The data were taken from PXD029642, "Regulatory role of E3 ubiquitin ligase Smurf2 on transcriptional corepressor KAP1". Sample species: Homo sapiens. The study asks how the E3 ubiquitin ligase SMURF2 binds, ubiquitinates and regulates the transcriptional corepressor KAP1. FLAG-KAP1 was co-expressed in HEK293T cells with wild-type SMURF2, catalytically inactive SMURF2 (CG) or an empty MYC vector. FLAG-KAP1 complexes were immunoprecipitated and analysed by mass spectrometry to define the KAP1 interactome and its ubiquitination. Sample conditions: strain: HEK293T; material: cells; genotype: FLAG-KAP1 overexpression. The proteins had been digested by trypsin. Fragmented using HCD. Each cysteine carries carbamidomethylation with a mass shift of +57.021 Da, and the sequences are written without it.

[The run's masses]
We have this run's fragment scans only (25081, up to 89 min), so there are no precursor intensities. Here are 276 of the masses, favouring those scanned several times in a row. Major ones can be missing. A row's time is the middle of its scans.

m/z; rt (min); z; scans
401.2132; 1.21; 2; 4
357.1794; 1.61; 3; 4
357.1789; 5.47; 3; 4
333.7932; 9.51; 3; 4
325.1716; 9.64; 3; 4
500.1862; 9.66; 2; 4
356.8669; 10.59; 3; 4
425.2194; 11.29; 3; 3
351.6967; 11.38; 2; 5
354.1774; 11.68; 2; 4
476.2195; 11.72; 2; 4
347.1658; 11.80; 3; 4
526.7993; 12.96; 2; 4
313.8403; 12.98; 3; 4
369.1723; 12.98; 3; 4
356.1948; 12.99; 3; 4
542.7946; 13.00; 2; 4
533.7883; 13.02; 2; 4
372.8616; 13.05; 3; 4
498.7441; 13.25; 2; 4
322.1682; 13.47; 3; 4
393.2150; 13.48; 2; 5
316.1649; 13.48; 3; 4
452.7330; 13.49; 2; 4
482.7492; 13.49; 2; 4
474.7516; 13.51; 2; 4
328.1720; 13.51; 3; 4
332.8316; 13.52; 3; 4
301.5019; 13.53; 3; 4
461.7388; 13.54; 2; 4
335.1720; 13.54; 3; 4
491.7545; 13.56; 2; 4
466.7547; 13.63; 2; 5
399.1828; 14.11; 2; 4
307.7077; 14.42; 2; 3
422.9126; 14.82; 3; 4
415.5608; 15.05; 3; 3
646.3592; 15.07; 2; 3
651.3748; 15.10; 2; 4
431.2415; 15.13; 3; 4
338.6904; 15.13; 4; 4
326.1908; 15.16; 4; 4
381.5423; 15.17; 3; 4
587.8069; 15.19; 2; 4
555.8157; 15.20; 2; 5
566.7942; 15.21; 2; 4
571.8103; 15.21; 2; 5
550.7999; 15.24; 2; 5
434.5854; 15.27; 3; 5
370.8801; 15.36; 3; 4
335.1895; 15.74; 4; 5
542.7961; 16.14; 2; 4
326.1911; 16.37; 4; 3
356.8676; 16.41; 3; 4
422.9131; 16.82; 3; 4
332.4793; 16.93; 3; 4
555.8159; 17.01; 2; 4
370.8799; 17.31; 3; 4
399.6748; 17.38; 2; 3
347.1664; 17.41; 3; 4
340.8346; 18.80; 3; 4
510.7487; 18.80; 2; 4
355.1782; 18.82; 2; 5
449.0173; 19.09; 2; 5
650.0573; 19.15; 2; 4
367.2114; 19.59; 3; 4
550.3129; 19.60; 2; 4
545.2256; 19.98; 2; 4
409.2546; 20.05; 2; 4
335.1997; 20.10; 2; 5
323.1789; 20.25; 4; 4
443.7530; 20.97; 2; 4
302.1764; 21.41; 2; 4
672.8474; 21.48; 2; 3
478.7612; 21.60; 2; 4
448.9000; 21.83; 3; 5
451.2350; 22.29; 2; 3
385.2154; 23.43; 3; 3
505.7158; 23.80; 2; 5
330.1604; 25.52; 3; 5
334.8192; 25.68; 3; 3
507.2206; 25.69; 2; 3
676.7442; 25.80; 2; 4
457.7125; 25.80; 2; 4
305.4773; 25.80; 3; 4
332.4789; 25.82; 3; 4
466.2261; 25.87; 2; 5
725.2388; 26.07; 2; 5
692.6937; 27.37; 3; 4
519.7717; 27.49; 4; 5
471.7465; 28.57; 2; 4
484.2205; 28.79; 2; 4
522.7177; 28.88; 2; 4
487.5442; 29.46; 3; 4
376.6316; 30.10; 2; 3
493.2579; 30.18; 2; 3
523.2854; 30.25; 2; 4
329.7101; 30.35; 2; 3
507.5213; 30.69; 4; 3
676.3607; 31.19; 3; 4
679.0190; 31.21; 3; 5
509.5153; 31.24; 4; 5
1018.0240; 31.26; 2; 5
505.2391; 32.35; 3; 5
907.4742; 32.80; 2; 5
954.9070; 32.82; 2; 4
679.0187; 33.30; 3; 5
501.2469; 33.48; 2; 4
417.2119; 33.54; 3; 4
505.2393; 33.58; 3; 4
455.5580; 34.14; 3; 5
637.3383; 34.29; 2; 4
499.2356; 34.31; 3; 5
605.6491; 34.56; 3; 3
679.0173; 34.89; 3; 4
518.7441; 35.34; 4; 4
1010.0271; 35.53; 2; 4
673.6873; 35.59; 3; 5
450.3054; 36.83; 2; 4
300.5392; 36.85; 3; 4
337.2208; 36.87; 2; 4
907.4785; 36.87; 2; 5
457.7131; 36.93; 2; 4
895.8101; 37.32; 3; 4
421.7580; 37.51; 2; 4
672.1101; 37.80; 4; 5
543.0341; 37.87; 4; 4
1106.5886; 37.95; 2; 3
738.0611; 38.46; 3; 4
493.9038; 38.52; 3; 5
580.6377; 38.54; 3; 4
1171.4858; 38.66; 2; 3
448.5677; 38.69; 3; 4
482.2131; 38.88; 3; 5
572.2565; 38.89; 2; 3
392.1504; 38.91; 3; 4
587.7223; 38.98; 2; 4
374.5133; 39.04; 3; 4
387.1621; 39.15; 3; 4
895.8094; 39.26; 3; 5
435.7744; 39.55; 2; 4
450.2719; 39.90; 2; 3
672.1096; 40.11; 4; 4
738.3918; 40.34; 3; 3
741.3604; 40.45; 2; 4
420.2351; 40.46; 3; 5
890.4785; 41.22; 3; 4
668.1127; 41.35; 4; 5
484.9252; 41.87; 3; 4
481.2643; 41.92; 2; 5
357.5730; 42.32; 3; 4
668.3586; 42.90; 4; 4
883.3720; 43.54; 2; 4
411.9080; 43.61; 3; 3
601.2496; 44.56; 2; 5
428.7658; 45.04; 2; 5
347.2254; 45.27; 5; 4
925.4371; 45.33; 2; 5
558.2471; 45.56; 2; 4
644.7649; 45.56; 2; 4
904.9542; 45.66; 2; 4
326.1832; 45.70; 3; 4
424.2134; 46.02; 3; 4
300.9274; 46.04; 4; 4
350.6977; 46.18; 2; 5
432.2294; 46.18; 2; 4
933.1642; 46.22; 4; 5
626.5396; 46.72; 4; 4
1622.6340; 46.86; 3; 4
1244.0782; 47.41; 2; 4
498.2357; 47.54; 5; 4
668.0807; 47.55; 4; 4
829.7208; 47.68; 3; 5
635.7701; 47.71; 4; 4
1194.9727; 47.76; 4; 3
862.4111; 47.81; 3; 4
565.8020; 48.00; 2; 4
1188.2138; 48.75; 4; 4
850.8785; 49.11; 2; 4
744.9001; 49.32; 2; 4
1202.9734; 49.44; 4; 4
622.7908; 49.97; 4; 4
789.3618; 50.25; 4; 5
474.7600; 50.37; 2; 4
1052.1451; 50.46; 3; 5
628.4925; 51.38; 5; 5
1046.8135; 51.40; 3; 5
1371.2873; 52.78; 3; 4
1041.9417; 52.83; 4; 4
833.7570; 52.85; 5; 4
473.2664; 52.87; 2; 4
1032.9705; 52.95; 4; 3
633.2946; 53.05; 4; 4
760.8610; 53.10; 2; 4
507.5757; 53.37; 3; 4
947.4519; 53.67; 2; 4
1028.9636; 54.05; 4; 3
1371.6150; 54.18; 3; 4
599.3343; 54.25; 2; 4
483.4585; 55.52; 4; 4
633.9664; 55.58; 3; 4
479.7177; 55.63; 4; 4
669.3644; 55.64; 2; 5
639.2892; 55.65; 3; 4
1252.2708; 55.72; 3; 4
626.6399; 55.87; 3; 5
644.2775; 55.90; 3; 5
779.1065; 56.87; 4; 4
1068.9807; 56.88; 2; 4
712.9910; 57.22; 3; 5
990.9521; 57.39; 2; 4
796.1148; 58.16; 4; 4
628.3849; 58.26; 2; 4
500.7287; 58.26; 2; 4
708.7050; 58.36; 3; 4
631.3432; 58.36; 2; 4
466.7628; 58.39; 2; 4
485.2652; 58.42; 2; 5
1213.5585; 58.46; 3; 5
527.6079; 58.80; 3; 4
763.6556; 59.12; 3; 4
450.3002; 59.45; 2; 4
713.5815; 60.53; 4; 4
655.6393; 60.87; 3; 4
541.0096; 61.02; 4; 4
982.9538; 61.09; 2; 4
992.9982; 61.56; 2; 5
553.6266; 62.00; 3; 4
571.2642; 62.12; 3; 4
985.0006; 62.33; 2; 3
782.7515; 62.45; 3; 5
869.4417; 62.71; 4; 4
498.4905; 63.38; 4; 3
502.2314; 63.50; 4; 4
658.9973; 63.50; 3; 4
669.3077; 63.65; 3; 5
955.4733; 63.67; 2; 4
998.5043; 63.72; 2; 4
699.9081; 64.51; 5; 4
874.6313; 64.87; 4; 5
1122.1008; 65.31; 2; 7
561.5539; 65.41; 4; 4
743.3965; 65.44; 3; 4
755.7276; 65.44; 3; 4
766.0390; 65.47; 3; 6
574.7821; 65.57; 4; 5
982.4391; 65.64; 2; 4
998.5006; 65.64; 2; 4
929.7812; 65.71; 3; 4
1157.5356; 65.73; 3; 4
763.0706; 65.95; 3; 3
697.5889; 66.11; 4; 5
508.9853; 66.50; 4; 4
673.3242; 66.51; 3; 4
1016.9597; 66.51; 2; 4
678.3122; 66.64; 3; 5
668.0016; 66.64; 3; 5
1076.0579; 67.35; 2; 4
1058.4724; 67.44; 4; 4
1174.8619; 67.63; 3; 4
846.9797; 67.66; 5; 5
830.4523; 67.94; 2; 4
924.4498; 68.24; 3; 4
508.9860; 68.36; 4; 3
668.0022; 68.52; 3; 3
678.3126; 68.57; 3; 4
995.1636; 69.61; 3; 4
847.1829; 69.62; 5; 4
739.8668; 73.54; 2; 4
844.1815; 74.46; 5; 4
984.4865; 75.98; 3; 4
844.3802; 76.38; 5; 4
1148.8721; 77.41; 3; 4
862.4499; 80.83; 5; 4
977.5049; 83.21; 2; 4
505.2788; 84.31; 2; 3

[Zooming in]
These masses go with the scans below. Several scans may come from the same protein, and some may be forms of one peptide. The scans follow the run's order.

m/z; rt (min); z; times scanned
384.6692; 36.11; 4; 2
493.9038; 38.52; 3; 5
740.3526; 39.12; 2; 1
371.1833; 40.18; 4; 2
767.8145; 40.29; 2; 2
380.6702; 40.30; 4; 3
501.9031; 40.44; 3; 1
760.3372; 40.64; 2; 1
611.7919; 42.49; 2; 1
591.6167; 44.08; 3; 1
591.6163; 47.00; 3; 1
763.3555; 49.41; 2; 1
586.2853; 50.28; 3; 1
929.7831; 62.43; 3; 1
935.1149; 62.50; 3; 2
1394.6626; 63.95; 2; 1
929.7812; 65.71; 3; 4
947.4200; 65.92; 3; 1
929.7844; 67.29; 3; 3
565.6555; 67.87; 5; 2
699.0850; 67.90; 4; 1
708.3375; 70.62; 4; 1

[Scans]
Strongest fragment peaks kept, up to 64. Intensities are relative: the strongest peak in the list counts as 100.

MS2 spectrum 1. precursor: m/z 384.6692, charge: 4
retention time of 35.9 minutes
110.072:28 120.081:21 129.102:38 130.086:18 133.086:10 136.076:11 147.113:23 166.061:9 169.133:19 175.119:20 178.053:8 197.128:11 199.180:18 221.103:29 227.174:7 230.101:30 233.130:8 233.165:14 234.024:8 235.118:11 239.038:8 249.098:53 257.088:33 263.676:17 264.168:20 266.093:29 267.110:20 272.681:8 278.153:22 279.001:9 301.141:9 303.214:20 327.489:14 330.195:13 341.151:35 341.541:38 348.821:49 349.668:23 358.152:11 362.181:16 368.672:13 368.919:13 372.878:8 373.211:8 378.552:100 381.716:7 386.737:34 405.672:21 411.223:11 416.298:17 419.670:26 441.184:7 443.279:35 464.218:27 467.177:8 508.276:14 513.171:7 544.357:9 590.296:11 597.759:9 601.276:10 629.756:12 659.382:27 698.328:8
Proposed sequence: M[Oxidation]IVDPVEPHGEMK with a calcium ion in place of two protons (+37.947 Da); the site is not settled
Match confidence: high
Fragment annotation: 147.113 = y(1) +K, 278.153 = y(2) +M, 464.218 = y(4) +GE, 601.276 = y(5) +H, 301.141 = y(5)++, 698.328 = y(6) +P, 349.668 = y(6)++, 513.171 = b(4), 629.756 = b(11)++, 129.102 = y(1)-H2O, 130.086 = y(1)-NH3, 341.151 = y(6)-NH3++, 405.672 = y(7)-NH3++, 197.128 = b(2)-CH4SO, 233.130 = a(2), 368.672 = parent-CH4SO++++, 110.072 = imm H

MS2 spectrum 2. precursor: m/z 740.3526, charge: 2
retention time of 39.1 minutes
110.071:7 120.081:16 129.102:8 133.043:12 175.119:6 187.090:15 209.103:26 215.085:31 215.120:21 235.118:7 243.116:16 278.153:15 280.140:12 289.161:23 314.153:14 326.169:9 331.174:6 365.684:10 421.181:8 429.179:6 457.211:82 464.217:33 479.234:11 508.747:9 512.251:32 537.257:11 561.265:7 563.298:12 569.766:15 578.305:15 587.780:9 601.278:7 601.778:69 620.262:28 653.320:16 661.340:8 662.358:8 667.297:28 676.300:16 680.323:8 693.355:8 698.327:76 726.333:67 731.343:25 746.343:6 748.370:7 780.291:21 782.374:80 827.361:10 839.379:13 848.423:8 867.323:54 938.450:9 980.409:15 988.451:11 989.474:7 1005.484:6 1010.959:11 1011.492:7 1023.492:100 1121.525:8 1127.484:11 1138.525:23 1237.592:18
Proposed sequence: not identified

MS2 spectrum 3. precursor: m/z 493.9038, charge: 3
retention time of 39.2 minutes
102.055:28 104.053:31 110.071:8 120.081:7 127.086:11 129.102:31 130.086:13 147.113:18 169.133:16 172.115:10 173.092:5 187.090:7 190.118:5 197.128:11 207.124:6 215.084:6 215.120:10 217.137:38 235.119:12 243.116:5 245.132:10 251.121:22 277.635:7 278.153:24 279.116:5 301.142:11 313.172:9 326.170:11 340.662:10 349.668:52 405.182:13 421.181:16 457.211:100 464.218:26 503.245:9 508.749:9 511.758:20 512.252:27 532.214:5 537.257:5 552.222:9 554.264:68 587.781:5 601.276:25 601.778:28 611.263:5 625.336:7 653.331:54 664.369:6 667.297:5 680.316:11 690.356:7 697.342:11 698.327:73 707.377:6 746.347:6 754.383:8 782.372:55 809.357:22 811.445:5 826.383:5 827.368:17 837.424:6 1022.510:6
Relative to scan 1, the neutral mass is about 55.96 Da lighter. Recurring here: scan 1's y(1), y(2), y(4), y(5), y(5)++, y(6) and y(6)++. Moved by the same mass, divided by the ion's charge: scan 1's b(4) to 457.211, b(11)++ to 601.778.
Proposed sequence: M[Oxidation]IVD[Dehydrated]PVEPHGEMK
Match confidence: moderate
Fragment annotation: 147.113 = y(1) +K, 278.153 = y(2) +M, 464.218 = y(4) +GE, 601.276 = y(5) +H, 301.142 = y(5)++, 698.327 = y(6) +P, 349.668 = y(6)++, 827.368 = y(7) +E, 512.252 = y(9)++ +PV, 457.211 = b(4), 554.264 = b(5) +P, 653.331 = b(6) +V, 782.372 = b(7) +E, 508.749 = b(9)++ +PH, 537.257 = b(10)++ +G, 601.778 = b(11)++ +E, 667.297 = b(12)++ +M, 129.102 = y(1)-H2O, 130.086 = y(1)-NH3, 680.316 = y(6)-H2O, 340.662 = y(6)-H2O++, 809.357 = y(7)-H2O, 405.182 = y(7)-H2O++, 503.245 = y(9)-H2O++, 197.128 = b(2)-CH4SO, 243.116 = b(2)-H2O, 625.336 = a(6), 754.383 = a(7), 207.124 = internal PH-CO, 235.119 = internal PH, 326.170 = internal PVE, 421.181 = internal EPHG, 552.222 = internal PHGEM, 102.055 = imm E, 104.053 = imm M, 110.071 = imm H

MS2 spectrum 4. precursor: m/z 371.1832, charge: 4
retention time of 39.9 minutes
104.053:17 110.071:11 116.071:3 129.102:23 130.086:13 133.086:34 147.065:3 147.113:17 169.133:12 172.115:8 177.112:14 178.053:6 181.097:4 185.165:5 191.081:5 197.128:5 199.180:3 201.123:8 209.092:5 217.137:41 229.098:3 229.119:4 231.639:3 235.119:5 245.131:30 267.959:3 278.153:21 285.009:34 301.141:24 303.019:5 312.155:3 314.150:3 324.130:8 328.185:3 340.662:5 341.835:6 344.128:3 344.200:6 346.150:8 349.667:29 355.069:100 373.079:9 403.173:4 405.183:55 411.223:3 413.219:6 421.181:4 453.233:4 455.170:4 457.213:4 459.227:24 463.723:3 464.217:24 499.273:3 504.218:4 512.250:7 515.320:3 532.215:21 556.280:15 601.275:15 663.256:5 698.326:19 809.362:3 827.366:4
Relative to scan 1, this peptide measures about 53.94 Da lighter. The peaks in common include that scan's y(1), y(2), y(4), y(5), y(5)++, y(6) and y(6)++. Moved by the same mass: that scan's b(4) to 459.227.
Proposed sequence: MIVDPVEPHGEMK
Match confidence: very high
Fragment annotation: 147.113 = y(1) +K, 278.153 = y(2) +M, 464.217 = y(4) +GE, 601.275 = y(5) +H, 301.141 = y(5)++, 698.326 = y(6) +P, 349.667 = y(6)++, 827.366 = y(7) +E, 463.723 = y(8)++ +V, 512.250 = y(9)++ +P, 341.835 = y(9)+++, 245.131 = b(2) +MI, 344.200 = b(3) +V, 459.227 = b(4) +D, 556.280 = b(5) +P, 129.102 = y(1)-H2O, 130.086 = y(1)-NH3, 340.662 = y(6)-H2O++, 809.362 = y(7)-H2O, 405.183 = y(7)-H2O++, 217.137 = a(2), 169.133 = internal PV-CO, 197.128 = internal PV, 201.123 = internal VE-CO, 229.119 = internal VE, 235.119 = internal PH, 312.155 = internal VDP, 324.130 = internal HGE, 328.185 = internal IVD, 411.223 = internal VDPV, 421.181 = internal EPHG, 455.170 = internal HGEM, 104.053 = imm M, 110.071 = imm H

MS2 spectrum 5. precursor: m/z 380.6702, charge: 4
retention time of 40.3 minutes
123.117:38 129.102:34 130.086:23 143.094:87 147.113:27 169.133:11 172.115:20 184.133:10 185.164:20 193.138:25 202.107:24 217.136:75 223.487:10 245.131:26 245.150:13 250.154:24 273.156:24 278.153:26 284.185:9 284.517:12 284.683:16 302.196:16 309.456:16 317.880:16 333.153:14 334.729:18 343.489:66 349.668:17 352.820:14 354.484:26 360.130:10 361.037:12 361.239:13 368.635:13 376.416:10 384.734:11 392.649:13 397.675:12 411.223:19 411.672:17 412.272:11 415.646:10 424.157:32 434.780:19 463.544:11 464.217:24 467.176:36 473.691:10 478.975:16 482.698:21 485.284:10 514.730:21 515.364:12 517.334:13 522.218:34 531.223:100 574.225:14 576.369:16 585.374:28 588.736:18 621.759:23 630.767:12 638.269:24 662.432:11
Against scan 1, this peptide measures about 16.00 Da lighter. Recurring here: scan 1's y(1), y(2), y(4) and y(6)++. Moved by the same mass, divided by the ion's charge: that scan's b(11)++ to 621.759.
Proposed sequence: MIVDPVEPHGEMK with a calcium ion in place of two protons (+37.947 Da) (unlocalised)
Match confidence: high
Fragment annotation: 147.113 = y(1) +K, 278.153 = y(2) +M, 464.217 = y(4) +GE, 349.668 = y(6)++ +PH, 482.698 = y(8)++ +VE[Cation:Ca], 531.223 = y(9)++ +P, 354.484 = y(9)+++, 588.736 = y(10)++ +D, 638.269 = y(11)++ +V, 463.544 = y(12)+++ +I, 245.131 = b(2) +MI, 621.759 = b(11)++, 129.102 = y(1)-H2O, 130.086 = y(1)-NH3, 424.157 = y(7)-H2O++, 473.691 = y(8)-H2O++, 522.218 = y(9)-H2O++, 217.136 = a(2), 376.416 = parent-NH3++++, 411.223 = internal VDPV

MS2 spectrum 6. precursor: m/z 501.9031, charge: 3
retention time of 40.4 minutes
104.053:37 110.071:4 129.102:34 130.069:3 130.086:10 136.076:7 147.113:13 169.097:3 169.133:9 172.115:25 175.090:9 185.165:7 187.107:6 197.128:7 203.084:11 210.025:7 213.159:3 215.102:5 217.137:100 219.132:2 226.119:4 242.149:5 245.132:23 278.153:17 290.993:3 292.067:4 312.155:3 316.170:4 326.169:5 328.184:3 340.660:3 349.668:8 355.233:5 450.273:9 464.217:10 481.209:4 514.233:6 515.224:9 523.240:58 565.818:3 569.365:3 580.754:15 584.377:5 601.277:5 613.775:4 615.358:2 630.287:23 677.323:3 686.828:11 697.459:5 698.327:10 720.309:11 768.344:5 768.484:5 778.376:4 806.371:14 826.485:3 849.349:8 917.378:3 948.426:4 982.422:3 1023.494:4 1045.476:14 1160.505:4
Relative to scan 4, this peptide measures about 21.98 Da heavier. Shared peaks include scan 4's b(2), y(1), y(2), y(4), y(5), y(6) and y(6)++. Moved by the same mass, divided by the ion's charge: scan 4's y(7) to 849.349, y(9)++ to 523.240.
Proposed sequence: MIVDPVEPHGEMK with a sodium ion in place of a proton (+21.982 Da); the site is not settled
Match confidence: high
Fragment annotation: 147.113 = y(1) +K, 278.153 = y(2) +M, 464.217 = y(4) +GE, 601.277 = y(5) +H, 698.327 = y(6) +P, 349.668 = y(6)++, 849.349 = y(7) +E[Cation:Na], 948.426 = y(8) +V, 1045.476 = y(9) +P, 523.240 = y(9)++, 1160.505 = y(10) +D, 580.754 = y(10)++, 630.287 = y(11)++ +V, 686.828 = y(12)++ +I, 245.132 = b(2) +MI, 806.371 = b(7), 613.775 = b(11)++, 129.102 = y(1)-H2O, 130.086 = y(1)-NH3, 340.660 = y(6)-H2O++, 514.233 = y(9)-H2O++, 217.137 = a(2), 778.376 = a(7), 169.133 = internal PV-CO, 185.165 = internal IV-CO, 187.107 = internal VD-CO, 197.128 = internal PV, 213.159 = internal IV, 215.102 = internal VD, 312.155 = internal VDP, 328.184 = internal IVD, 104.053 = imm M, 110.071 = imm H

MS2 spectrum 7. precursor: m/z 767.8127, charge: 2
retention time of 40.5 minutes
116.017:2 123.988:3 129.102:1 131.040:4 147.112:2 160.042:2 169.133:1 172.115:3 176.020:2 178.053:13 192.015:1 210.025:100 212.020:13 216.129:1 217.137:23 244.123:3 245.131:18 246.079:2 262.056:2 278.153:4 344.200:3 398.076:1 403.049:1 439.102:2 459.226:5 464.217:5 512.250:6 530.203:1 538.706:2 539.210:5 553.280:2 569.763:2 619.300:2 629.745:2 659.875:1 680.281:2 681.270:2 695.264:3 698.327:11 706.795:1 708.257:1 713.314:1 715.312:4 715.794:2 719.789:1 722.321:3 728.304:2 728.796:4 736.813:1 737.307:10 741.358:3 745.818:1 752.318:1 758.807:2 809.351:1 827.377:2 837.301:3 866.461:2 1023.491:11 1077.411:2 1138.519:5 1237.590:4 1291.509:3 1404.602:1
Proposed sequence: no confident match

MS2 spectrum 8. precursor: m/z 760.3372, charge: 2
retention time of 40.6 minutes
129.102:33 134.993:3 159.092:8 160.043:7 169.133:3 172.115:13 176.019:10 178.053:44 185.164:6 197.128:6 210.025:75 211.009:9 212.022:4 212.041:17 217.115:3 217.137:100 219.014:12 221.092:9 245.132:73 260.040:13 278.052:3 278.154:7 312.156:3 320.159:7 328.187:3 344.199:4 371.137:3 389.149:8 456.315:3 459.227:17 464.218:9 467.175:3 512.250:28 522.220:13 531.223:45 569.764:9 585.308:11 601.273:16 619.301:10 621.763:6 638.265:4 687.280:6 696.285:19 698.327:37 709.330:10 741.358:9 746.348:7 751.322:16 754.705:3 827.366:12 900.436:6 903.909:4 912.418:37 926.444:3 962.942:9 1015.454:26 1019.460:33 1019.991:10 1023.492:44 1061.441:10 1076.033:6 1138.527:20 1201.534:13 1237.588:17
Compared with scan 4, the neutral mass is about 37.96 Da heavier. The peaks in common include scan 4's b(2), b(3), y(2), y(4), y(5), y(6), y(7) and y(9)++.
Proposed sequence: MIVDPVEPHGEMK plus a potassium ion in place of a proton (+37.956 Da), site not determined
Match confidence: high
Fragment annotation: 278.154 = y(2) +MK, 464.218 = y(4) +GE, 601.273 = y(5) +H, 698.327 = y(6) +P, 827.366 = y(7) +E, 926.444 = y(8) +V, 1023.492 = y(9) +P, 512.250 = y(9)++, 638.265 = y(11)++ +VD[Cation:K], 245.132 = b(2) +MI, 344.199 = b(3) +V, 621.763 = b(11)++, 687.280 = b(12)++ +M, 129.102 = y(1)-H2O, 217.137 = a(2), 751.322 = parent-H2O++

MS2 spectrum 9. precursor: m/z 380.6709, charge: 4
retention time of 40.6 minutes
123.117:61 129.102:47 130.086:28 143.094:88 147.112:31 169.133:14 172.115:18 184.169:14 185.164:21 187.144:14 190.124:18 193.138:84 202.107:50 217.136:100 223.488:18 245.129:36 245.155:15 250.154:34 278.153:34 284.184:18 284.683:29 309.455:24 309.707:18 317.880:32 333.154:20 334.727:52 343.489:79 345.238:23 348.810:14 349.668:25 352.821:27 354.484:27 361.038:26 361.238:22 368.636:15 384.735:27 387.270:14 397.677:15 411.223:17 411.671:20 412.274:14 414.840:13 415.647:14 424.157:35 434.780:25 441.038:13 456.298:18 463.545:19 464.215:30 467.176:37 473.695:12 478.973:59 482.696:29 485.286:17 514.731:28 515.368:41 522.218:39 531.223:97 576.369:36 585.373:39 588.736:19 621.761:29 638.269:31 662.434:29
Same precursor as scan 5 and at about the same time. Recurring here: that scan's y(4), y(6)++, y(8)++, y(9)++, y(9)+++, y(10)++, y(11)++ and y(12)+++.
Proposed sequence: MIVDPVEPHGEMK, carrying a calcium ion in place of two protons (+37.947 Da) at an undetermined site
Match confidence: high
Fragment annotation: 147.112 = y(1) +K, 278.153 = y(2) +M, 464.215 = y(4) +GE, 349.668 = y(6)++ +PH, 482.696 = y(8)++ +VE[Cation:Ca], 531.223 = y(9)++ +P, 354.484 = y(9)+++, 588.736 = y(10)++ +D, 638.269 = y(11)++ +V, 463.545 = y(12)+++ +I, 245.129 = b(2) +MI, 621.761 = b(11)++, 129.102 = y(1)-H2O, 130.086 = y(1)-NH3, 424.157 = y(7)-H2O++, 473.695 = y(8)-H2O++, 522.218 = y(9)-H2O++, 217.136 = a(2), 411.223 = internal VDPV

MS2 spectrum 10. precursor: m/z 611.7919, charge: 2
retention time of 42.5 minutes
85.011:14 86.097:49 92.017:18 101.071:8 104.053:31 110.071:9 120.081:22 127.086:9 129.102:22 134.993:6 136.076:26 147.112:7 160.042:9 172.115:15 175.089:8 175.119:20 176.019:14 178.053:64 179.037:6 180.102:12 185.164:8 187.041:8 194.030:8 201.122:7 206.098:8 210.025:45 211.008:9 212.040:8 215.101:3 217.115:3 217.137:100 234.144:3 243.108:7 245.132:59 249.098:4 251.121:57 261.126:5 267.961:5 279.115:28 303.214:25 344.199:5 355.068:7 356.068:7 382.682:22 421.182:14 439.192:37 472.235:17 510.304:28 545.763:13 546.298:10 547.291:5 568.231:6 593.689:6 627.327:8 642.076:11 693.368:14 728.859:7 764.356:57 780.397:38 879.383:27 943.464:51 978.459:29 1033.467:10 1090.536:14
Compared with scan 4, the neutral mass is about 259.13 Da lighter. The peaks in common include that scan's b(2) and b(3). Shifted by that mass, divided by the ion's charge: that scan's y(6) to 439.192 (y(4) here), y(7) to 568.231 (y(5) here), y(9)++ to 382.682 (y(7)++ here).
Proposed sequence: MIVDPVEPHGE
Match confidence: high
Close rivals: MFYSFQDKR at M+1, very low
The fragments do not clearly separate these candidates.
Fragment annotation, assuming the first: 439.192 = y(4), 568.231 = y(5) +E, 764.356 = y(7) +PV, 382.682 = y(7)++, 879.383 = y(8) +D, 978.459 = y(9) +V, 245.132 = b(2) +MI, 344.199 = b(3) +V, 421.182 = y(4)-H2O, 217.137 = a(2), 86.097 = imm L/I, 104.053 = imm M, 110.071 = imm H

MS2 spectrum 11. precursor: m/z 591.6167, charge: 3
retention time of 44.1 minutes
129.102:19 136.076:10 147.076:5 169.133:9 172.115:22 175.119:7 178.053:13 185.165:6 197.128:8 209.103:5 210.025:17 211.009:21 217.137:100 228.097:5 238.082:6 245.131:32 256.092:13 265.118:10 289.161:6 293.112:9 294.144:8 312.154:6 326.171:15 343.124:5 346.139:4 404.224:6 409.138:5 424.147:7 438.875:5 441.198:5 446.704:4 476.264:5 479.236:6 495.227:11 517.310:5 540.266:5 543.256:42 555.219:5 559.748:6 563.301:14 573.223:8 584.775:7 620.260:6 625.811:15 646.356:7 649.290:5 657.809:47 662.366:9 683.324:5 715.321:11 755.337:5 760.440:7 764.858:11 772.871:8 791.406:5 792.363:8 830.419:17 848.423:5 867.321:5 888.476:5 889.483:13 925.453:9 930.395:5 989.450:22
Relative to scan 4, the neutral mass is about 291.12 Da heavier. Recurring here: that scan's b(2). Shifted by that mass, divided by the ion's charge: that scan's y(4) to 755.337 (y(6) here), y(5)++ to 446.704 (y(7)++ here), y(6) to 989.450 (y(8) here), y(6)++ to 495.227 (y(8)++ here), y(9)++ to 657.809 (y(11)++ here).
Proposed sequence: MIVDPVEPHGEM[Oxidation]KFQ
Match confidence: very high
Fragment annotation: 147.076 = y(1) +Q, 294.144 = y(2) +F, 755.337 = y(6), 446.704 = y(7)++ +H, 989.450 = y(8) +P, 495.227 = y(8)++, 559.748 = y(9)++ +E, 657.809 = y(11)++ +PV, 715.321 = y(12)++ +D, 764.858 = y(13)++ +V, 245.131 = b(2) +MI, 925.453 = y(8)-CH4SO, 625.811 = y(11)-CH4SO++, 649.290 = y(11)-NH3++, 683.324 = y(12)-CH4SO++, 217.137 = a(2), 312.154 = internal VDP, 326.171 = internal PVE, 441.198 = internal DPVE

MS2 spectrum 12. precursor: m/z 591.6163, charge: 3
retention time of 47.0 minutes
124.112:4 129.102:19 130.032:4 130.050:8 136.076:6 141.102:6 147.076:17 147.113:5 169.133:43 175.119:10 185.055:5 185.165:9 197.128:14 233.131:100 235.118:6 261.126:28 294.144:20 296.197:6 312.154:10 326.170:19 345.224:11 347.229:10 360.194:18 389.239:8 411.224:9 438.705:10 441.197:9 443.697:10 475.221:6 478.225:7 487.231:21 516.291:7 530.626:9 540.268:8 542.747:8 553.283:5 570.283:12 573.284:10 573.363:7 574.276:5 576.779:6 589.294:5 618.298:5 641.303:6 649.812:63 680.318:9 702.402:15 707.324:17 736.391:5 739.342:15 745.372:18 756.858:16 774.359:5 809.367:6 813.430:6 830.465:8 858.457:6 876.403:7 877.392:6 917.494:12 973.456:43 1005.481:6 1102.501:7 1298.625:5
Proposed sequence: M[Oxidation]IVDPVEPHGEMKFQ
Match confidence: very high
Fragment annotation: 147.076 = y(1) +Q, 294.144 = y(2) +F, 553.283 = y(4) +MK, 739.342 = y(6) +GE, 876.403 = y(7) +H, 438.705 = y(7)++, 973.456 = y(8) +P, 487.231 = y(8)++, 1102.501 = y(9) +E, 1298.625 = y(11) +PV, 649.812 = y(11)++, 707.324 = y(12)++ +D, 756.858 = y(13)++ +V, 261.126 = b(2) +M[Oxidation]I, 360.194 = b(3) +V, 475.221 = b(4) +D, 130.050 = y(1)-NH3, 478.225 = y(8)-H2O++, 542.747 = y(9)-H2O++, 641.303 = y(11)-NH3++, 197.128 = b(2)-CH4SO, 296.197 = b(3)-CH4SO, 411.224 = b(4)-CH4SO, 736.391 = b(7)-CH4SO, 233.131 = a(2), 570.283 = parent-CH4SO+++, 235.118 = internal PH, 312.154 = internal VDP, 326.170 = internal PVE, 441.197 = internal DPVE, 680.318 = internal PHGEMK

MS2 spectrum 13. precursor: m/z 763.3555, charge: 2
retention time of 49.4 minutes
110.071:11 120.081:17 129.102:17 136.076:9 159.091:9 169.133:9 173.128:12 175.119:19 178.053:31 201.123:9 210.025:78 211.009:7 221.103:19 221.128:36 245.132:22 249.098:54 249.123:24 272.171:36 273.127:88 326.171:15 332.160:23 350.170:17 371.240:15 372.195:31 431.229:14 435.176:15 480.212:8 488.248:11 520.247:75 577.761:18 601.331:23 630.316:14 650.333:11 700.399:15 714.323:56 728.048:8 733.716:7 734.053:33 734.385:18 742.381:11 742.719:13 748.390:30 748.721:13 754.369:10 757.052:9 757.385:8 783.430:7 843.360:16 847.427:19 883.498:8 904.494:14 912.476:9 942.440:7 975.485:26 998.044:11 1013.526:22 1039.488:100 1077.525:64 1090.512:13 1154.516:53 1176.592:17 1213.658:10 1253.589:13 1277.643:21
Proposed sequence: [Formyl]-MIVDPVEPHGEM[Oxidation]K
Match confidence: moderate
Fragment annotation: 480.212 = y(4), 714.323 = y(6) +PH, 843.360 = y(7) +E, 942.440 = y(8) +V, 1039.488 = y(9) +P, 520.247 = y(9)++, 1154.516 = y(10) +D, 577.761 = y(10)++, 1253.589 = y(11) +V, 273.127 = b(2) +[Formyl]-MI, 372.195 = b(3) +V, 129.102 = y(1)-H2O, 975.485 = y(9)-CH4SO, 488.248 = y(9)-CH4SO++, 1090.512 = y(10)-CH4SO, 245.132 = a(2), 326.171 = internal PVE, 110.071 = imm H

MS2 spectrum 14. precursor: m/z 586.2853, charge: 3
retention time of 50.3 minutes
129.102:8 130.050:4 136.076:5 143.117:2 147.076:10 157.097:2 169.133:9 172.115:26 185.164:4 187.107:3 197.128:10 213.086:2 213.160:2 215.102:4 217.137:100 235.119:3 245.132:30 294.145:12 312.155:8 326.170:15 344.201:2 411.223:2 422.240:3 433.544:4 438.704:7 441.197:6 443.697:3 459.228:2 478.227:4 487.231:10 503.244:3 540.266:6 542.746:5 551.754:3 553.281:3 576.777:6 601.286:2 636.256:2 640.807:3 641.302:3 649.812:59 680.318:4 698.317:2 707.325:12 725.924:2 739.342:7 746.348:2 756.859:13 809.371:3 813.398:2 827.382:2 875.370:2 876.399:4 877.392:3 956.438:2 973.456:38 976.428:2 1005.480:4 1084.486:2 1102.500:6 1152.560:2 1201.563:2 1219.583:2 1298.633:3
Against scan 12, the neutral mass is about 15.99 Da lighter. The peaks in common include scan 12's y(7)++, y(8), y(8)++, y(9), y(11), y(11)++, y(12)++ and y(13)++. Shifted by that mass: scan 12's b(2) to 245.132, b(3) to 344.201, b(4) to 459.228.
Proposed sequence: MIVDPVEPHGEMKFQ
Match confidence: very high
Fragment annotation: 147.076 = y(1) +Q, 294.145 = y(2) +F, 422.240 = y(3) +K, 553.281 = y(4) +M, 739.342 = y(6) +GE, 876.399 = y(7) +H, 438.704 = y(7)++, 973.456 = y(8) +P, 487.231 = y(8)++, 1102.500 = y(9) +E, 551.754 = y(9)++, 1201.563 = y(10) +V, 601.286 = y(10)++, 1298.633 = y(11) +P, 649.812 = y(11)++, 707.325 = y(12)++ +D, 756.859 = y(13)++ +V, 813.398 = y(14)++ +I, 245.132 = b(2) +MI, 344.201 = b(3) +V, 459.228 = b(4) +D, 130.050 = y(1)-NH3, 956.438 = y(8)-NH3, 478.227 = y(8)-H2O++, 1084.486 = y(9)-H2O, 542.746 = y(9)-H2O++, 640.807 = y(11)-H2O++, 641.302 = y(11)-NH3++, 698.317 = y(12)-H2O++, 217.137 = a(2), 169.133 = internal PV-CO, 185.164 = internal IV-CO, 187.107 = internal VD-CO, 197.128 = internal PV, 213.086 = internal DP, 213.160 = internal IV, 215.102 = internal VD, 235.119 = internal PH, 312.155 = internal VDP, 326.170 = internal PVE, 411.223 = internal VDPV, 441.197 = internal DPVE, 680.318 = internal PHGEMK

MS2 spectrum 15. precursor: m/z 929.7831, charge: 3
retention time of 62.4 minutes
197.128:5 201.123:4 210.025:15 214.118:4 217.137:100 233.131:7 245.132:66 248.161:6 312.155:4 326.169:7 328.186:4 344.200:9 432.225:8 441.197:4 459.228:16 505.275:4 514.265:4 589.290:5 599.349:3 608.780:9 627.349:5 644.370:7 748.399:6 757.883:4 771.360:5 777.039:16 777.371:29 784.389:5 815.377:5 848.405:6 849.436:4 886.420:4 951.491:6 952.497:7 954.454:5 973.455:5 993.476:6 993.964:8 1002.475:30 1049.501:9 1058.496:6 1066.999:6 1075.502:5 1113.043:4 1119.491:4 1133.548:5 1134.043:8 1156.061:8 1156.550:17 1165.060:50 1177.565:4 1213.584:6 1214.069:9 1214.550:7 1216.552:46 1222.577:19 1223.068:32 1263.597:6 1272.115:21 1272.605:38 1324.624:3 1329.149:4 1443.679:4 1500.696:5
Relative to scan 11, this peptide measures about 1014.50 Da heavier. Shared peaks include scan 11's b(2). Moved by the same mass, divided by the ion's charge: scan 11's y(8)++ to 1002.475 (y(16)++ here), y(9)++ to 1066.999 (y(17)++ here), y(11)++ to 1165.060 (y(19)++ here), y(12)++ to 1222.577 (y(20)++ here), y(13)++ to 1272.115 (y(21)++ here).
Proposed sequence: MIVDPVEPHGEMKFQWDLNAW[Oxidation]TK
Match confidence: high
Close rivals: MIVDPVEPHGEMKFQW[Oxidation]DLNAWTK, very low
The doubt is over which residue is modified.
Fragment annotation, assuming the first: 248.161 = y(2) +TK, 748.399 = y(6), 1049.501 = y(8) +WD, 1177.565 = y(9) +Q, 589.290 = y(9)++, 1324.624 = y(10) +F, 1002.475 = y(16)++, 1066.999 = y(17)++ +E, 1165.060 = y(19)++ +PV, 1222.577 = y(20)++ +D, 1272.115 = y(21)++ +V, 245.132 = b(2) +MI, 344.200 = b(3) +V, 459.228 = b(4) +D, 784.389 = b(7) +PVE, 1134.043 = b(19)++, 432.225 = y(3)-H2O, 848.405 = y(13)-NH3++, 993.476 = y(16)-H2O++, 993.964 = y(16)-NH3++, 1058.496 = y(17)-NH3++, 1156.061 = y(19)-H2O++, 1156.550 = y(19)-NH3++, 1213.584 = y(20)-H2O++, 1214.069 = y(20)-NH3++, 1263.597 = y(21)-NH3++, 954.454 = b(16)-NH3++, 217.137 = a(2), 197.128 = internal PV, 312.155 = internal VDP, 326.169 = internal PVE, 328.186 = internal IVD, 441.197 = internal DPVE, 1223.068 = y(20)++ M+1

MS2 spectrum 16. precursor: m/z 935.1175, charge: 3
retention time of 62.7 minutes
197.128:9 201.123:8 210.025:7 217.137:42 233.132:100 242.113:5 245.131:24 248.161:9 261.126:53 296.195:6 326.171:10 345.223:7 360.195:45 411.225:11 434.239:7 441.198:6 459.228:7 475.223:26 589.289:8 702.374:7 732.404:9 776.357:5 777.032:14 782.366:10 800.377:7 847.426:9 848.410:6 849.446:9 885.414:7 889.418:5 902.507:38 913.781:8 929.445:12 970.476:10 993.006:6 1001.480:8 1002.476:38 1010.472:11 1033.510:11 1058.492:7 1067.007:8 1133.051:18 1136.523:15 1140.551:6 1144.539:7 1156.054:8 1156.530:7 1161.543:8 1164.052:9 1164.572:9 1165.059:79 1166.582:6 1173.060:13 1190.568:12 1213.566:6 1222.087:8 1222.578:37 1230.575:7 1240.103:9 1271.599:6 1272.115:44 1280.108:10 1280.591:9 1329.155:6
Against scan 15, this peptide measures about 16.00 Da heavier. Shared peaks include scan 15's y(2), y(16)++, y(17)++, y(19)++, y(20)++ and y(21)++. Shifted by that mass: that scan's b(3) to 360.195, b(4) to 475.223.
Proposed sequence: M[Oxidation]IVDPVEPHGEM[Oxidation]KFQWDLNAWTK
Match confidence: high
Fragment annotation: 248.161 = y(2) +TK, 434.239 = y(3) +W, 732.404 = y(6) +LNA, 847.426 = y(7) +D, 1033.510 = y(8) +W, 885.414 = y(14)++, 1002.476 = y(16)++ +PH, 1067.007 = y(17)++ +E, 1165.059 = y(19)++ +PV, 1222.578 = y(20)++ +D, 1272.115 = y(21)++ +V, 848.410 = y(21)+++, 261.126 = b(2) +M[Oxidation]I, 360.195 = b(3) +V, 475.223 = b(4) +D, 1144.539 = y(9)-NH3, 970.476 = y(16)-CH4SO++, 1058.492 = y(17)-NH3++, 1133.051 = y(19)-CH4SO++, 1156.054 = y(19)-H2O++, 1190.568 = y(20)-CH4SO++, 1213.566 = y(20)-H2O++, 1240.103 = y(21)-CH4SO++, 197.128 = b(2)-CH4SO, 296.195 = b(3)-CH4SO, 411.225 = b(4)-CH4SO, 233.132 = a(2), 913.781 = parent-CH4SO+++, 929.445 = parent-NH3+++, 326.171 = internal PVE, 441.198 = internal DPVE

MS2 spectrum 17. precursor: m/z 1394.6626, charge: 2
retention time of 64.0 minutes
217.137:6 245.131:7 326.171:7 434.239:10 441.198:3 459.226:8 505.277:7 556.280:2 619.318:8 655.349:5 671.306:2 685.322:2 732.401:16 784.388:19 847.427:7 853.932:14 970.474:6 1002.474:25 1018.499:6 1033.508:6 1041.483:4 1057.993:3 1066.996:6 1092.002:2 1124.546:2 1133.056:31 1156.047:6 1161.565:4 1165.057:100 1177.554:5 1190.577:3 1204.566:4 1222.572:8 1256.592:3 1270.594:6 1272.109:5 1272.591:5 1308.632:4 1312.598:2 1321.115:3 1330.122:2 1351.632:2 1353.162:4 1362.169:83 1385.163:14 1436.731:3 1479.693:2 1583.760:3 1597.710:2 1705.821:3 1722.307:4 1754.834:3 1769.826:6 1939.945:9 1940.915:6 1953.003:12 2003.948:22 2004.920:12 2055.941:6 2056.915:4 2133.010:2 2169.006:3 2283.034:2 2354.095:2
Proposed sequence: MIVDPVEPHGEM[Oxidation]KFQWDLNAWTK at M+1
Match confidence: very high
Fragment annotation: 434.239 = y(3) +WTK, 505.277 = y(4) +A, 619.318 = y(5) +N, 732.401 = y(6) +L, 847.427 = y(7) +D, 1033.508 = y(8) +W, 1161.565 = y(9) +Q, 1308.632 = y(10) +F, 1436.731 = y(11) +K, 1583.760 = y(12) +M[Oxidation], 1769.826 = y(14) +GE, 2003.948 = y(16) +PH, 1002.474 = y(16)++, 2133.010 = y(17) +E, 1066.996 = y(17)++, 1165.057 = y(19)++ +PV, 1222.572 = y(20)++ +D, 1272.109 = y(21)++ +V, 245.131 = b(2) +MI, 459.226 = b(4) +VD, 556.280 = b(5) +P, 655.349 = b(6) +V, 784.388 = b(7) +E, 1018.499 = b(9) +PH, 1204.566 = b(11) +GE, 1479.693 = b(13) +M[Oxidation]K, 1754.834 = b(15) +FQ, 1940.915 = b(16) +W, 2055.941 = b(17) +D, 2169.006 = b(18) +L, 2283.034 = b(19) +N, 2354.095 = b(20) +A, 1177.554 = b(20)++, 1270.594 = b(21)++ +W, 1321.115 = b(22)++ +T, 1705.821 = y(14)-CH4SO, 1939.945 = y(16)-CH4SO, 970.474 = y(16)-CH4SO++, 1057.993 = y(17)-H2O++, 1133.056 = y(19)-CH4SO++, 1156.047 = y(19)-H2O++, 1190.577 = y(20)-CH4SO++, 1312.598 = b(22)-NH3++, 217.137 = a(2), 1362.169 = parent-CH4SO++, 1385.163 = parent-H2O++, 326.171 = internal PVE, 441.198 = internal DPVE

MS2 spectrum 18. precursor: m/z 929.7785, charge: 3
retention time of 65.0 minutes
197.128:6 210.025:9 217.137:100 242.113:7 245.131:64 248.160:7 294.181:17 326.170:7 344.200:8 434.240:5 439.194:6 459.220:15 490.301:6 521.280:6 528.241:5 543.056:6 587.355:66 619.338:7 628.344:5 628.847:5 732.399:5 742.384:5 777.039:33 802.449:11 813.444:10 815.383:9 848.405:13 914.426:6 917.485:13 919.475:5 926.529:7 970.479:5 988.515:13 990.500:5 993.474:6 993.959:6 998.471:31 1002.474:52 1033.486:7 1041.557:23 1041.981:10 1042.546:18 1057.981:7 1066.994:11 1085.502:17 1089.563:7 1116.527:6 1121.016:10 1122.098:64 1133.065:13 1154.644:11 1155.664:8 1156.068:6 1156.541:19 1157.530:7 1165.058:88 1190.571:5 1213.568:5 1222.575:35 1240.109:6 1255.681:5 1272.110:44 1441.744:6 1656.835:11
Same precursor as scan 15, but 3 min later. A modification may sit on another residue here, which would move the fragments between the two sites. The peaks in common include scan 15's b(2), b(3), y(2), y(16)++, y(17)++, y(19)++, y(20)++ and y(21)++.
Proposed sequence: MIVDPVEPHGEM[Oxidation]KFQWDLNAWTK
Match confidence: high
Fragment annotation: 248.160 = y(2) +TK, 434.240 = y(3) +W, 732.399 = y(6) +LNA, 1002.474 = y(16)++, 1066.994 = y(17)++ +E, 1116.527 = y(18)++ +V, 1165.058 = y(19)++ +P, 1222.575 = y(20)++ +D, 815.383 = y(20)+++, 1272.110 = y(21)++ +V, 848.405 = y(21)+++, 245.131 = b(2) +MI, 344.200 = b(3) +V, 970.479 = y(16)-CH4SO++, 993.474 = y(16)-H2O++, 993.959 = y(16)-NH3++, 1057.981 = y(17)-H2O++, 1156.541 = y(19)-NH3++, 1190.571 = y(20)-CH4SO++, 1213.568 = y(20)-H2O++, 1240.109 = y(21)-CH4SO++, 217.137 = a(2), 197.128 = internal PV, 326.170 = internal PVE

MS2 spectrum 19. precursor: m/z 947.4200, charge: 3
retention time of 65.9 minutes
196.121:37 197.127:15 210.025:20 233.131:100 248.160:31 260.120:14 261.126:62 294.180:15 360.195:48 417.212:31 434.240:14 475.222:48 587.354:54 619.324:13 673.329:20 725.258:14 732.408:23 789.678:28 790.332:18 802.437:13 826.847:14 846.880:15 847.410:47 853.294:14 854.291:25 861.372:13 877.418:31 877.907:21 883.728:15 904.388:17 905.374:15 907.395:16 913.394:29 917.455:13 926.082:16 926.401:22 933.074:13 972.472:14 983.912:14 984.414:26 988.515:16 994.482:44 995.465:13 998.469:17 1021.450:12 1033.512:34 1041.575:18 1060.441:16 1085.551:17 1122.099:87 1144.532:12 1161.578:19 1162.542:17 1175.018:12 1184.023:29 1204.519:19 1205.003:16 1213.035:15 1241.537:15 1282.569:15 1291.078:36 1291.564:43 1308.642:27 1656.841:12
Relative to scan 16, this peptide measures about 36.91 Da heavier. The peaks in common include scan 16's b(2), b(3), b(4), y(2), y(3), y(6) and y(8).
Proposed sequence: M[Oxidation]IVDPVEPHGEMKFQWDLNAWTK plus an iron(III) ion in place of three protons (+52.911 Da), site not determined
Match confidence: high
Fragment annotation: 248.160 = y(2) +TK, 434.240 = y(3) +W, 619.324 = y(5) +NA, 732.408 = y(6) +L, 1033.512 = y(8) +WD, 1161.578 = y(9) +Q, 1308.642 = y(10) +F, 877.418 = y(14)++, 994.482 = y(16)++ +PH, 261.126 = b(2) +M[Oxidation]I, 360.195 = b(3) +V, 475.222 = b(4) +D, 853.294 = b(7) +PVE[Cation:Fe], 904.388 = b(15)++, 417.212 = y(3)-NH3, 1144.532 = y(9)-NH3, 1175.018 = y(19)-NH3++, 197.127 = b(2)-CH4SO, 233.131 = a(2), 926.082 = parent-CH4SO+++

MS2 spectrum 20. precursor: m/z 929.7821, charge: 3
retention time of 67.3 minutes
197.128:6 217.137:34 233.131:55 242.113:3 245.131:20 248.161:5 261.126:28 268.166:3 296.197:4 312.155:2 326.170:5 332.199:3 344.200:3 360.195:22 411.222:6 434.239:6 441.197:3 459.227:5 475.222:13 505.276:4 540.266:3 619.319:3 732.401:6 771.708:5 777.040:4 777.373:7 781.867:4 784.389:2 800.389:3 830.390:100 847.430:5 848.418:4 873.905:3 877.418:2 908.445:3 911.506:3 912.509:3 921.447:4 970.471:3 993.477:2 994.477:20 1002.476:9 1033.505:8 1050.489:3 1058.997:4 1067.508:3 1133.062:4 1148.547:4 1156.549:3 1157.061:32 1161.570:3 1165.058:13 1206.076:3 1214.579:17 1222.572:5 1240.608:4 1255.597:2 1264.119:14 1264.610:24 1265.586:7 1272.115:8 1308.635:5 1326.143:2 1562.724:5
The same precursor as scan 18, but 2 min later. A modification may sit on another residue here, which would move the fragments between the two sites. Recurring here: that scan's y(2), y(3) and y(6).
Proposed sequence: M[Oxidation]IVDPVEPHGEMKFQWDLNAWTK
Match confidence: very high
Fragment annotation: 248.161 = y(2) +TK, 434.239 = y(3) +W, 505.276 = y(4) +A, 619.319 = y(5) +N, 732.401 = y(6) +L, 847.430 = y(7) +D, 1033.505 = y(8) +W, 1161.570 = y(9) +Q, 1308.635 = y(10) +F, 784.389 = y(12)++ +MK, 877.418 = y(14)++ +GE, 994.477 = y(16)++ +PH, 1058.997 = y(17)++ +E, 1157.061 = y(19)++ +PV, 1214.579 = y(20)++ +D, 261.126 = b(2) +M[Oxidation]I, 360.195 = b(3) +V, 475.222 = b(4) +D, 800.389 = b(7) +PVE, 1050.489 = y(17)-NH3++, 1148.547 = y(19)-NH3++, 1255.597 = y(21)-NH3++, 197.128 = b(2)-CH4SO, 296.197 = b(3)-CH4SO, 411.222 = b(4)-CH4SO, 233.131 = a(2), 332.199 = a(3), 908.445 = parent-CH4SO+++, 312.155 = internal VDP, 326.170 = internal PVE, 441.197 = internal DPVE

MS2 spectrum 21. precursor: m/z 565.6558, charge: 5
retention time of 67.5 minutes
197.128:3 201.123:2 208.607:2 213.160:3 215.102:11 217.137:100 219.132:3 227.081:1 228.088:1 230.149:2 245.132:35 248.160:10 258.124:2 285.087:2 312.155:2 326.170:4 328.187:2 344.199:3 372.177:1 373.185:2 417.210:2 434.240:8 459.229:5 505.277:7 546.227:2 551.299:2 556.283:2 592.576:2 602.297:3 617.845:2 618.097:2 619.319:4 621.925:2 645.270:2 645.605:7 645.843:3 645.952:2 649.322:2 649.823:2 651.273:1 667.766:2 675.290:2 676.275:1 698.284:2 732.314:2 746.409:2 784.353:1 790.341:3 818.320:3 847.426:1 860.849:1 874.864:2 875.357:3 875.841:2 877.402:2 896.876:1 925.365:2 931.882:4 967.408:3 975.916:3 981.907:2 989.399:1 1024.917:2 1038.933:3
Relative to scan 19, this peptide measures about 16.00 Da lighter. Shared peaks include that scan's y(2), y(3) and y(5). Moved by the same mass: that scan's b(2) to 245.132, b(3) to 344.199, b(4) to 459.229.
Proposed sequence: MIVDPVEPHGEMKFQWDLNAWTK with an iron(III) ion in place of three protons (+52.911 Da); the site is not settled
Match confidence: high
Fragment annotation: 248.160 = y(2) +TK, 434.240 = y(3) +W, 505.277 = y(4) +A, 619.319 = y(5) +N, 847.426 = y(7) +DL, 875.357 = y(13)++, 245.132 = b(2) +MI, 344.199 = b(3) +V, 459.229 = b(4) +D, 556.283 = b(5) +P, 989.399 = b(16)++, 698.284 = b(17)+++ +D, 230.149 = y(2)-H2O, 417.210 = y(3)-NH3, 602.297 = y(5)-NH3, 217.137 = a(2), 197.128 = internal PV, 213.160 = internal IV, 215.102 = internal VD, 258.124 = internal AW, 312.155 = internal VDP, 326.170 = internal PVE, 328.187 = internal IVD

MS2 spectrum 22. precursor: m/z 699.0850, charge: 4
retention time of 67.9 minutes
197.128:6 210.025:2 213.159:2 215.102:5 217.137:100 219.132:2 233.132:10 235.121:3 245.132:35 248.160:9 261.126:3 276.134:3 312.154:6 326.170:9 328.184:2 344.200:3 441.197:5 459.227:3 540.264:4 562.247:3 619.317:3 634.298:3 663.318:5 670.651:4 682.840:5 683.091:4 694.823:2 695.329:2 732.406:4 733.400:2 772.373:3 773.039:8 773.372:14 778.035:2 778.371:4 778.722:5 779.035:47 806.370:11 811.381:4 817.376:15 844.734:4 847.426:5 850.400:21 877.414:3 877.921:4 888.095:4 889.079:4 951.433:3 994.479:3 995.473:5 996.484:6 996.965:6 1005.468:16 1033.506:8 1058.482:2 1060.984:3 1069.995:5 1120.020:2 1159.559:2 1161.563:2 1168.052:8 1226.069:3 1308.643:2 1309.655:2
Compared with scan 6, this peptide measures about 1289.62 Da heavier. Shared peaks include scan 6's b(2) and b(7). Moved by the same mass, divided by the ion's charge: that scan's y(6)++ to 994.479 (y(16)++ here), y(9)++ to 1168.052 (y(19)++ here).
Proposed sequence: MIVDPVEPHGEMKFQWDLNAWTK with a sodium ion in place of a proton (+21.982 Da) (unlocalised)
Match confidence: high
Fragment annotation: 248.160 = y(2) +TK, 619.317 = y(5) +NAW, 732.406 = y(6) +L, 847.426 = y(7) +D, 1033.506 = y(8) +W, 1161.563 = y(9) +Q, 1308.643 = y(10) +F, 877.414 = y(14)++, 994.479 = y(16)++ +PH, 663.318 = y(16)+++, 1069.995 = y(17)++ +E[Cation:Na], 1168.052 = y(19)++ +PV, 779.035 = y(19)+++, 817.376 = y(20)+++ +D, 850.400 = y(21)+++ +V, 888.095 = y(22)+++ +I, 245.132 = b(2) +MI, 344.200 = b(3) +V, 459.227 = b(4) +D, 806.370 = b(7) +PVE[Cation:Na], 1060.984 = y(17)-H2O++, 217.137 = a(2), 694.823 = parent-NH3++++, 197.128 = internal PV, 213.159 = internal IV, 215.102 = internal VD, 276.134 = internal FQ, 312.154 = internal VDP, 328.184 = internal IVD, 877.921 = y(14)++ M+1, 1309.655 = y(10) M+1

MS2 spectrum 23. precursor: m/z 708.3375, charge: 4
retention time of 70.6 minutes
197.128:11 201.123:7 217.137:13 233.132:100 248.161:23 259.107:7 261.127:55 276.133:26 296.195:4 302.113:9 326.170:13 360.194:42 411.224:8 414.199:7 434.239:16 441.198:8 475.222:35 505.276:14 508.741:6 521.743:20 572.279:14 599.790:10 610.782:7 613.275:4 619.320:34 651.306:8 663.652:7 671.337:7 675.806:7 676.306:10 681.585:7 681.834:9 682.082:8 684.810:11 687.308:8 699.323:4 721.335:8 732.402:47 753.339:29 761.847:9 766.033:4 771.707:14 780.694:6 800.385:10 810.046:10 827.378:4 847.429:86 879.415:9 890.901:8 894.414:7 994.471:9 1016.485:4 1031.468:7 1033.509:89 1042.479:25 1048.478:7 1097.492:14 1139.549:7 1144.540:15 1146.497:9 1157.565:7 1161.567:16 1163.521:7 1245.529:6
Proposed sequence: not identified

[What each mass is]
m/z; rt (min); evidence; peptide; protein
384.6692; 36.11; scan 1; M[Oxidation]IVDPVEPHGEMK + a calcium ion in place of two protons (+37.947 Da) (site open); TRIM28
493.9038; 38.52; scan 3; M[Oxidation]IVD[Dehydrated]PVEPHGEMK (uncertain); TRIM28, if the peptide is right
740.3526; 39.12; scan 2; no label; -
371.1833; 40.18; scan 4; MIVDPVEPHGEMK; TRIM28
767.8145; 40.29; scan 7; no label; -
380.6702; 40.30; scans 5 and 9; MIVDPVEPHGEMK, carrying a calcium ion in place of two protons (+37.947 Da) at an undetermined site; TRIM28
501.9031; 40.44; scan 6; MIVDPVEPHGEMK, carrying a sodium ion in place of a proton (+21.982 Da) at an undetermined site; TRIM28
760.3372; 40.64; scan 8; MIVDPVEPHGEMK, carrying a potassium ion in place of a proton (+37.956 Da) at an undetermined site; TRIM28
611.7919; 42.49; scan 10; MIVDPVEPHGE; TRIM28
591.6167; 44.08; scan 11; MIVDPVEPHGEM[Oxidation]KFQ; TRIM28
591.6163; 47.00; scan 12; M[Oxidation]IVDPVEPHGEMKFQ; TRIM28
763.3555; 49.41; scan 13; [Formyl]-MIVDPVEPHGEM[Oxidation]K (uncertain); TRIM28, if the peptide is right
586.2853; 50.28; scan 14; MIVDPVEPHGEMKFQ; TRIM28
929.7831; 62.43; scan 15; MIVDPVEPHGEMKFQWDLNAW[Oxidation]TK (site uncertain); TRIM28
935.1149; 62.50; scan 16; M[Oxidation]IVDPVEPHGEM[Oxidation]KFQWDLNAWTK; TRIM28
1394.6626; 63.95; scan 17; MIVDPVEPHGEM[Oxidation]KFQWDLNAWTK at M+1; TRIM28
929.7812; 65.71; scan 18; MIVDPVEPHGEM[Oxidation]KFQWDLNAWTK; TRIM28
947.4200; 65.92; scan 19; M[Oxidation]IVDPVEPHGEMKFQWDLNAWTK with an iron(III) ion in place of three protons (+52.911 Da) (unlocalised); TRIM28
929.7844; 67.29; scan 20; M[Oxidation]IVDPVEPHGEMKFQWDLNAWTK; TRIM28
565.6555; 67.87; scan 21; MIVDPVEPHGEMKFQWDLNAWTK plus an iron(III) ion in place of three protons (+52.911 Da), site not determined; TRIM28
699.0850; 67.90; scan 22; MIVDPVEPHGEMKFQWDLNAWTK, carrying a sodium ion in place of a proton (+21.982 Da) at an undetermined site; TRIM28
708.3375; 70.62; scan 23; no label; -

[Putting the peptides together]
- Scans 1, 4, 5, 6, 8, 9, 10, 11, 12, 14, 15, 16, 17, 18, 19, 20, 21 and 22: 4 peptides of Transcription intermediary factor 1-beta (TRIM28, Q13263). These scans cover residues 378-400 of its 835 residues. Scans 3 and 13 may belong here too.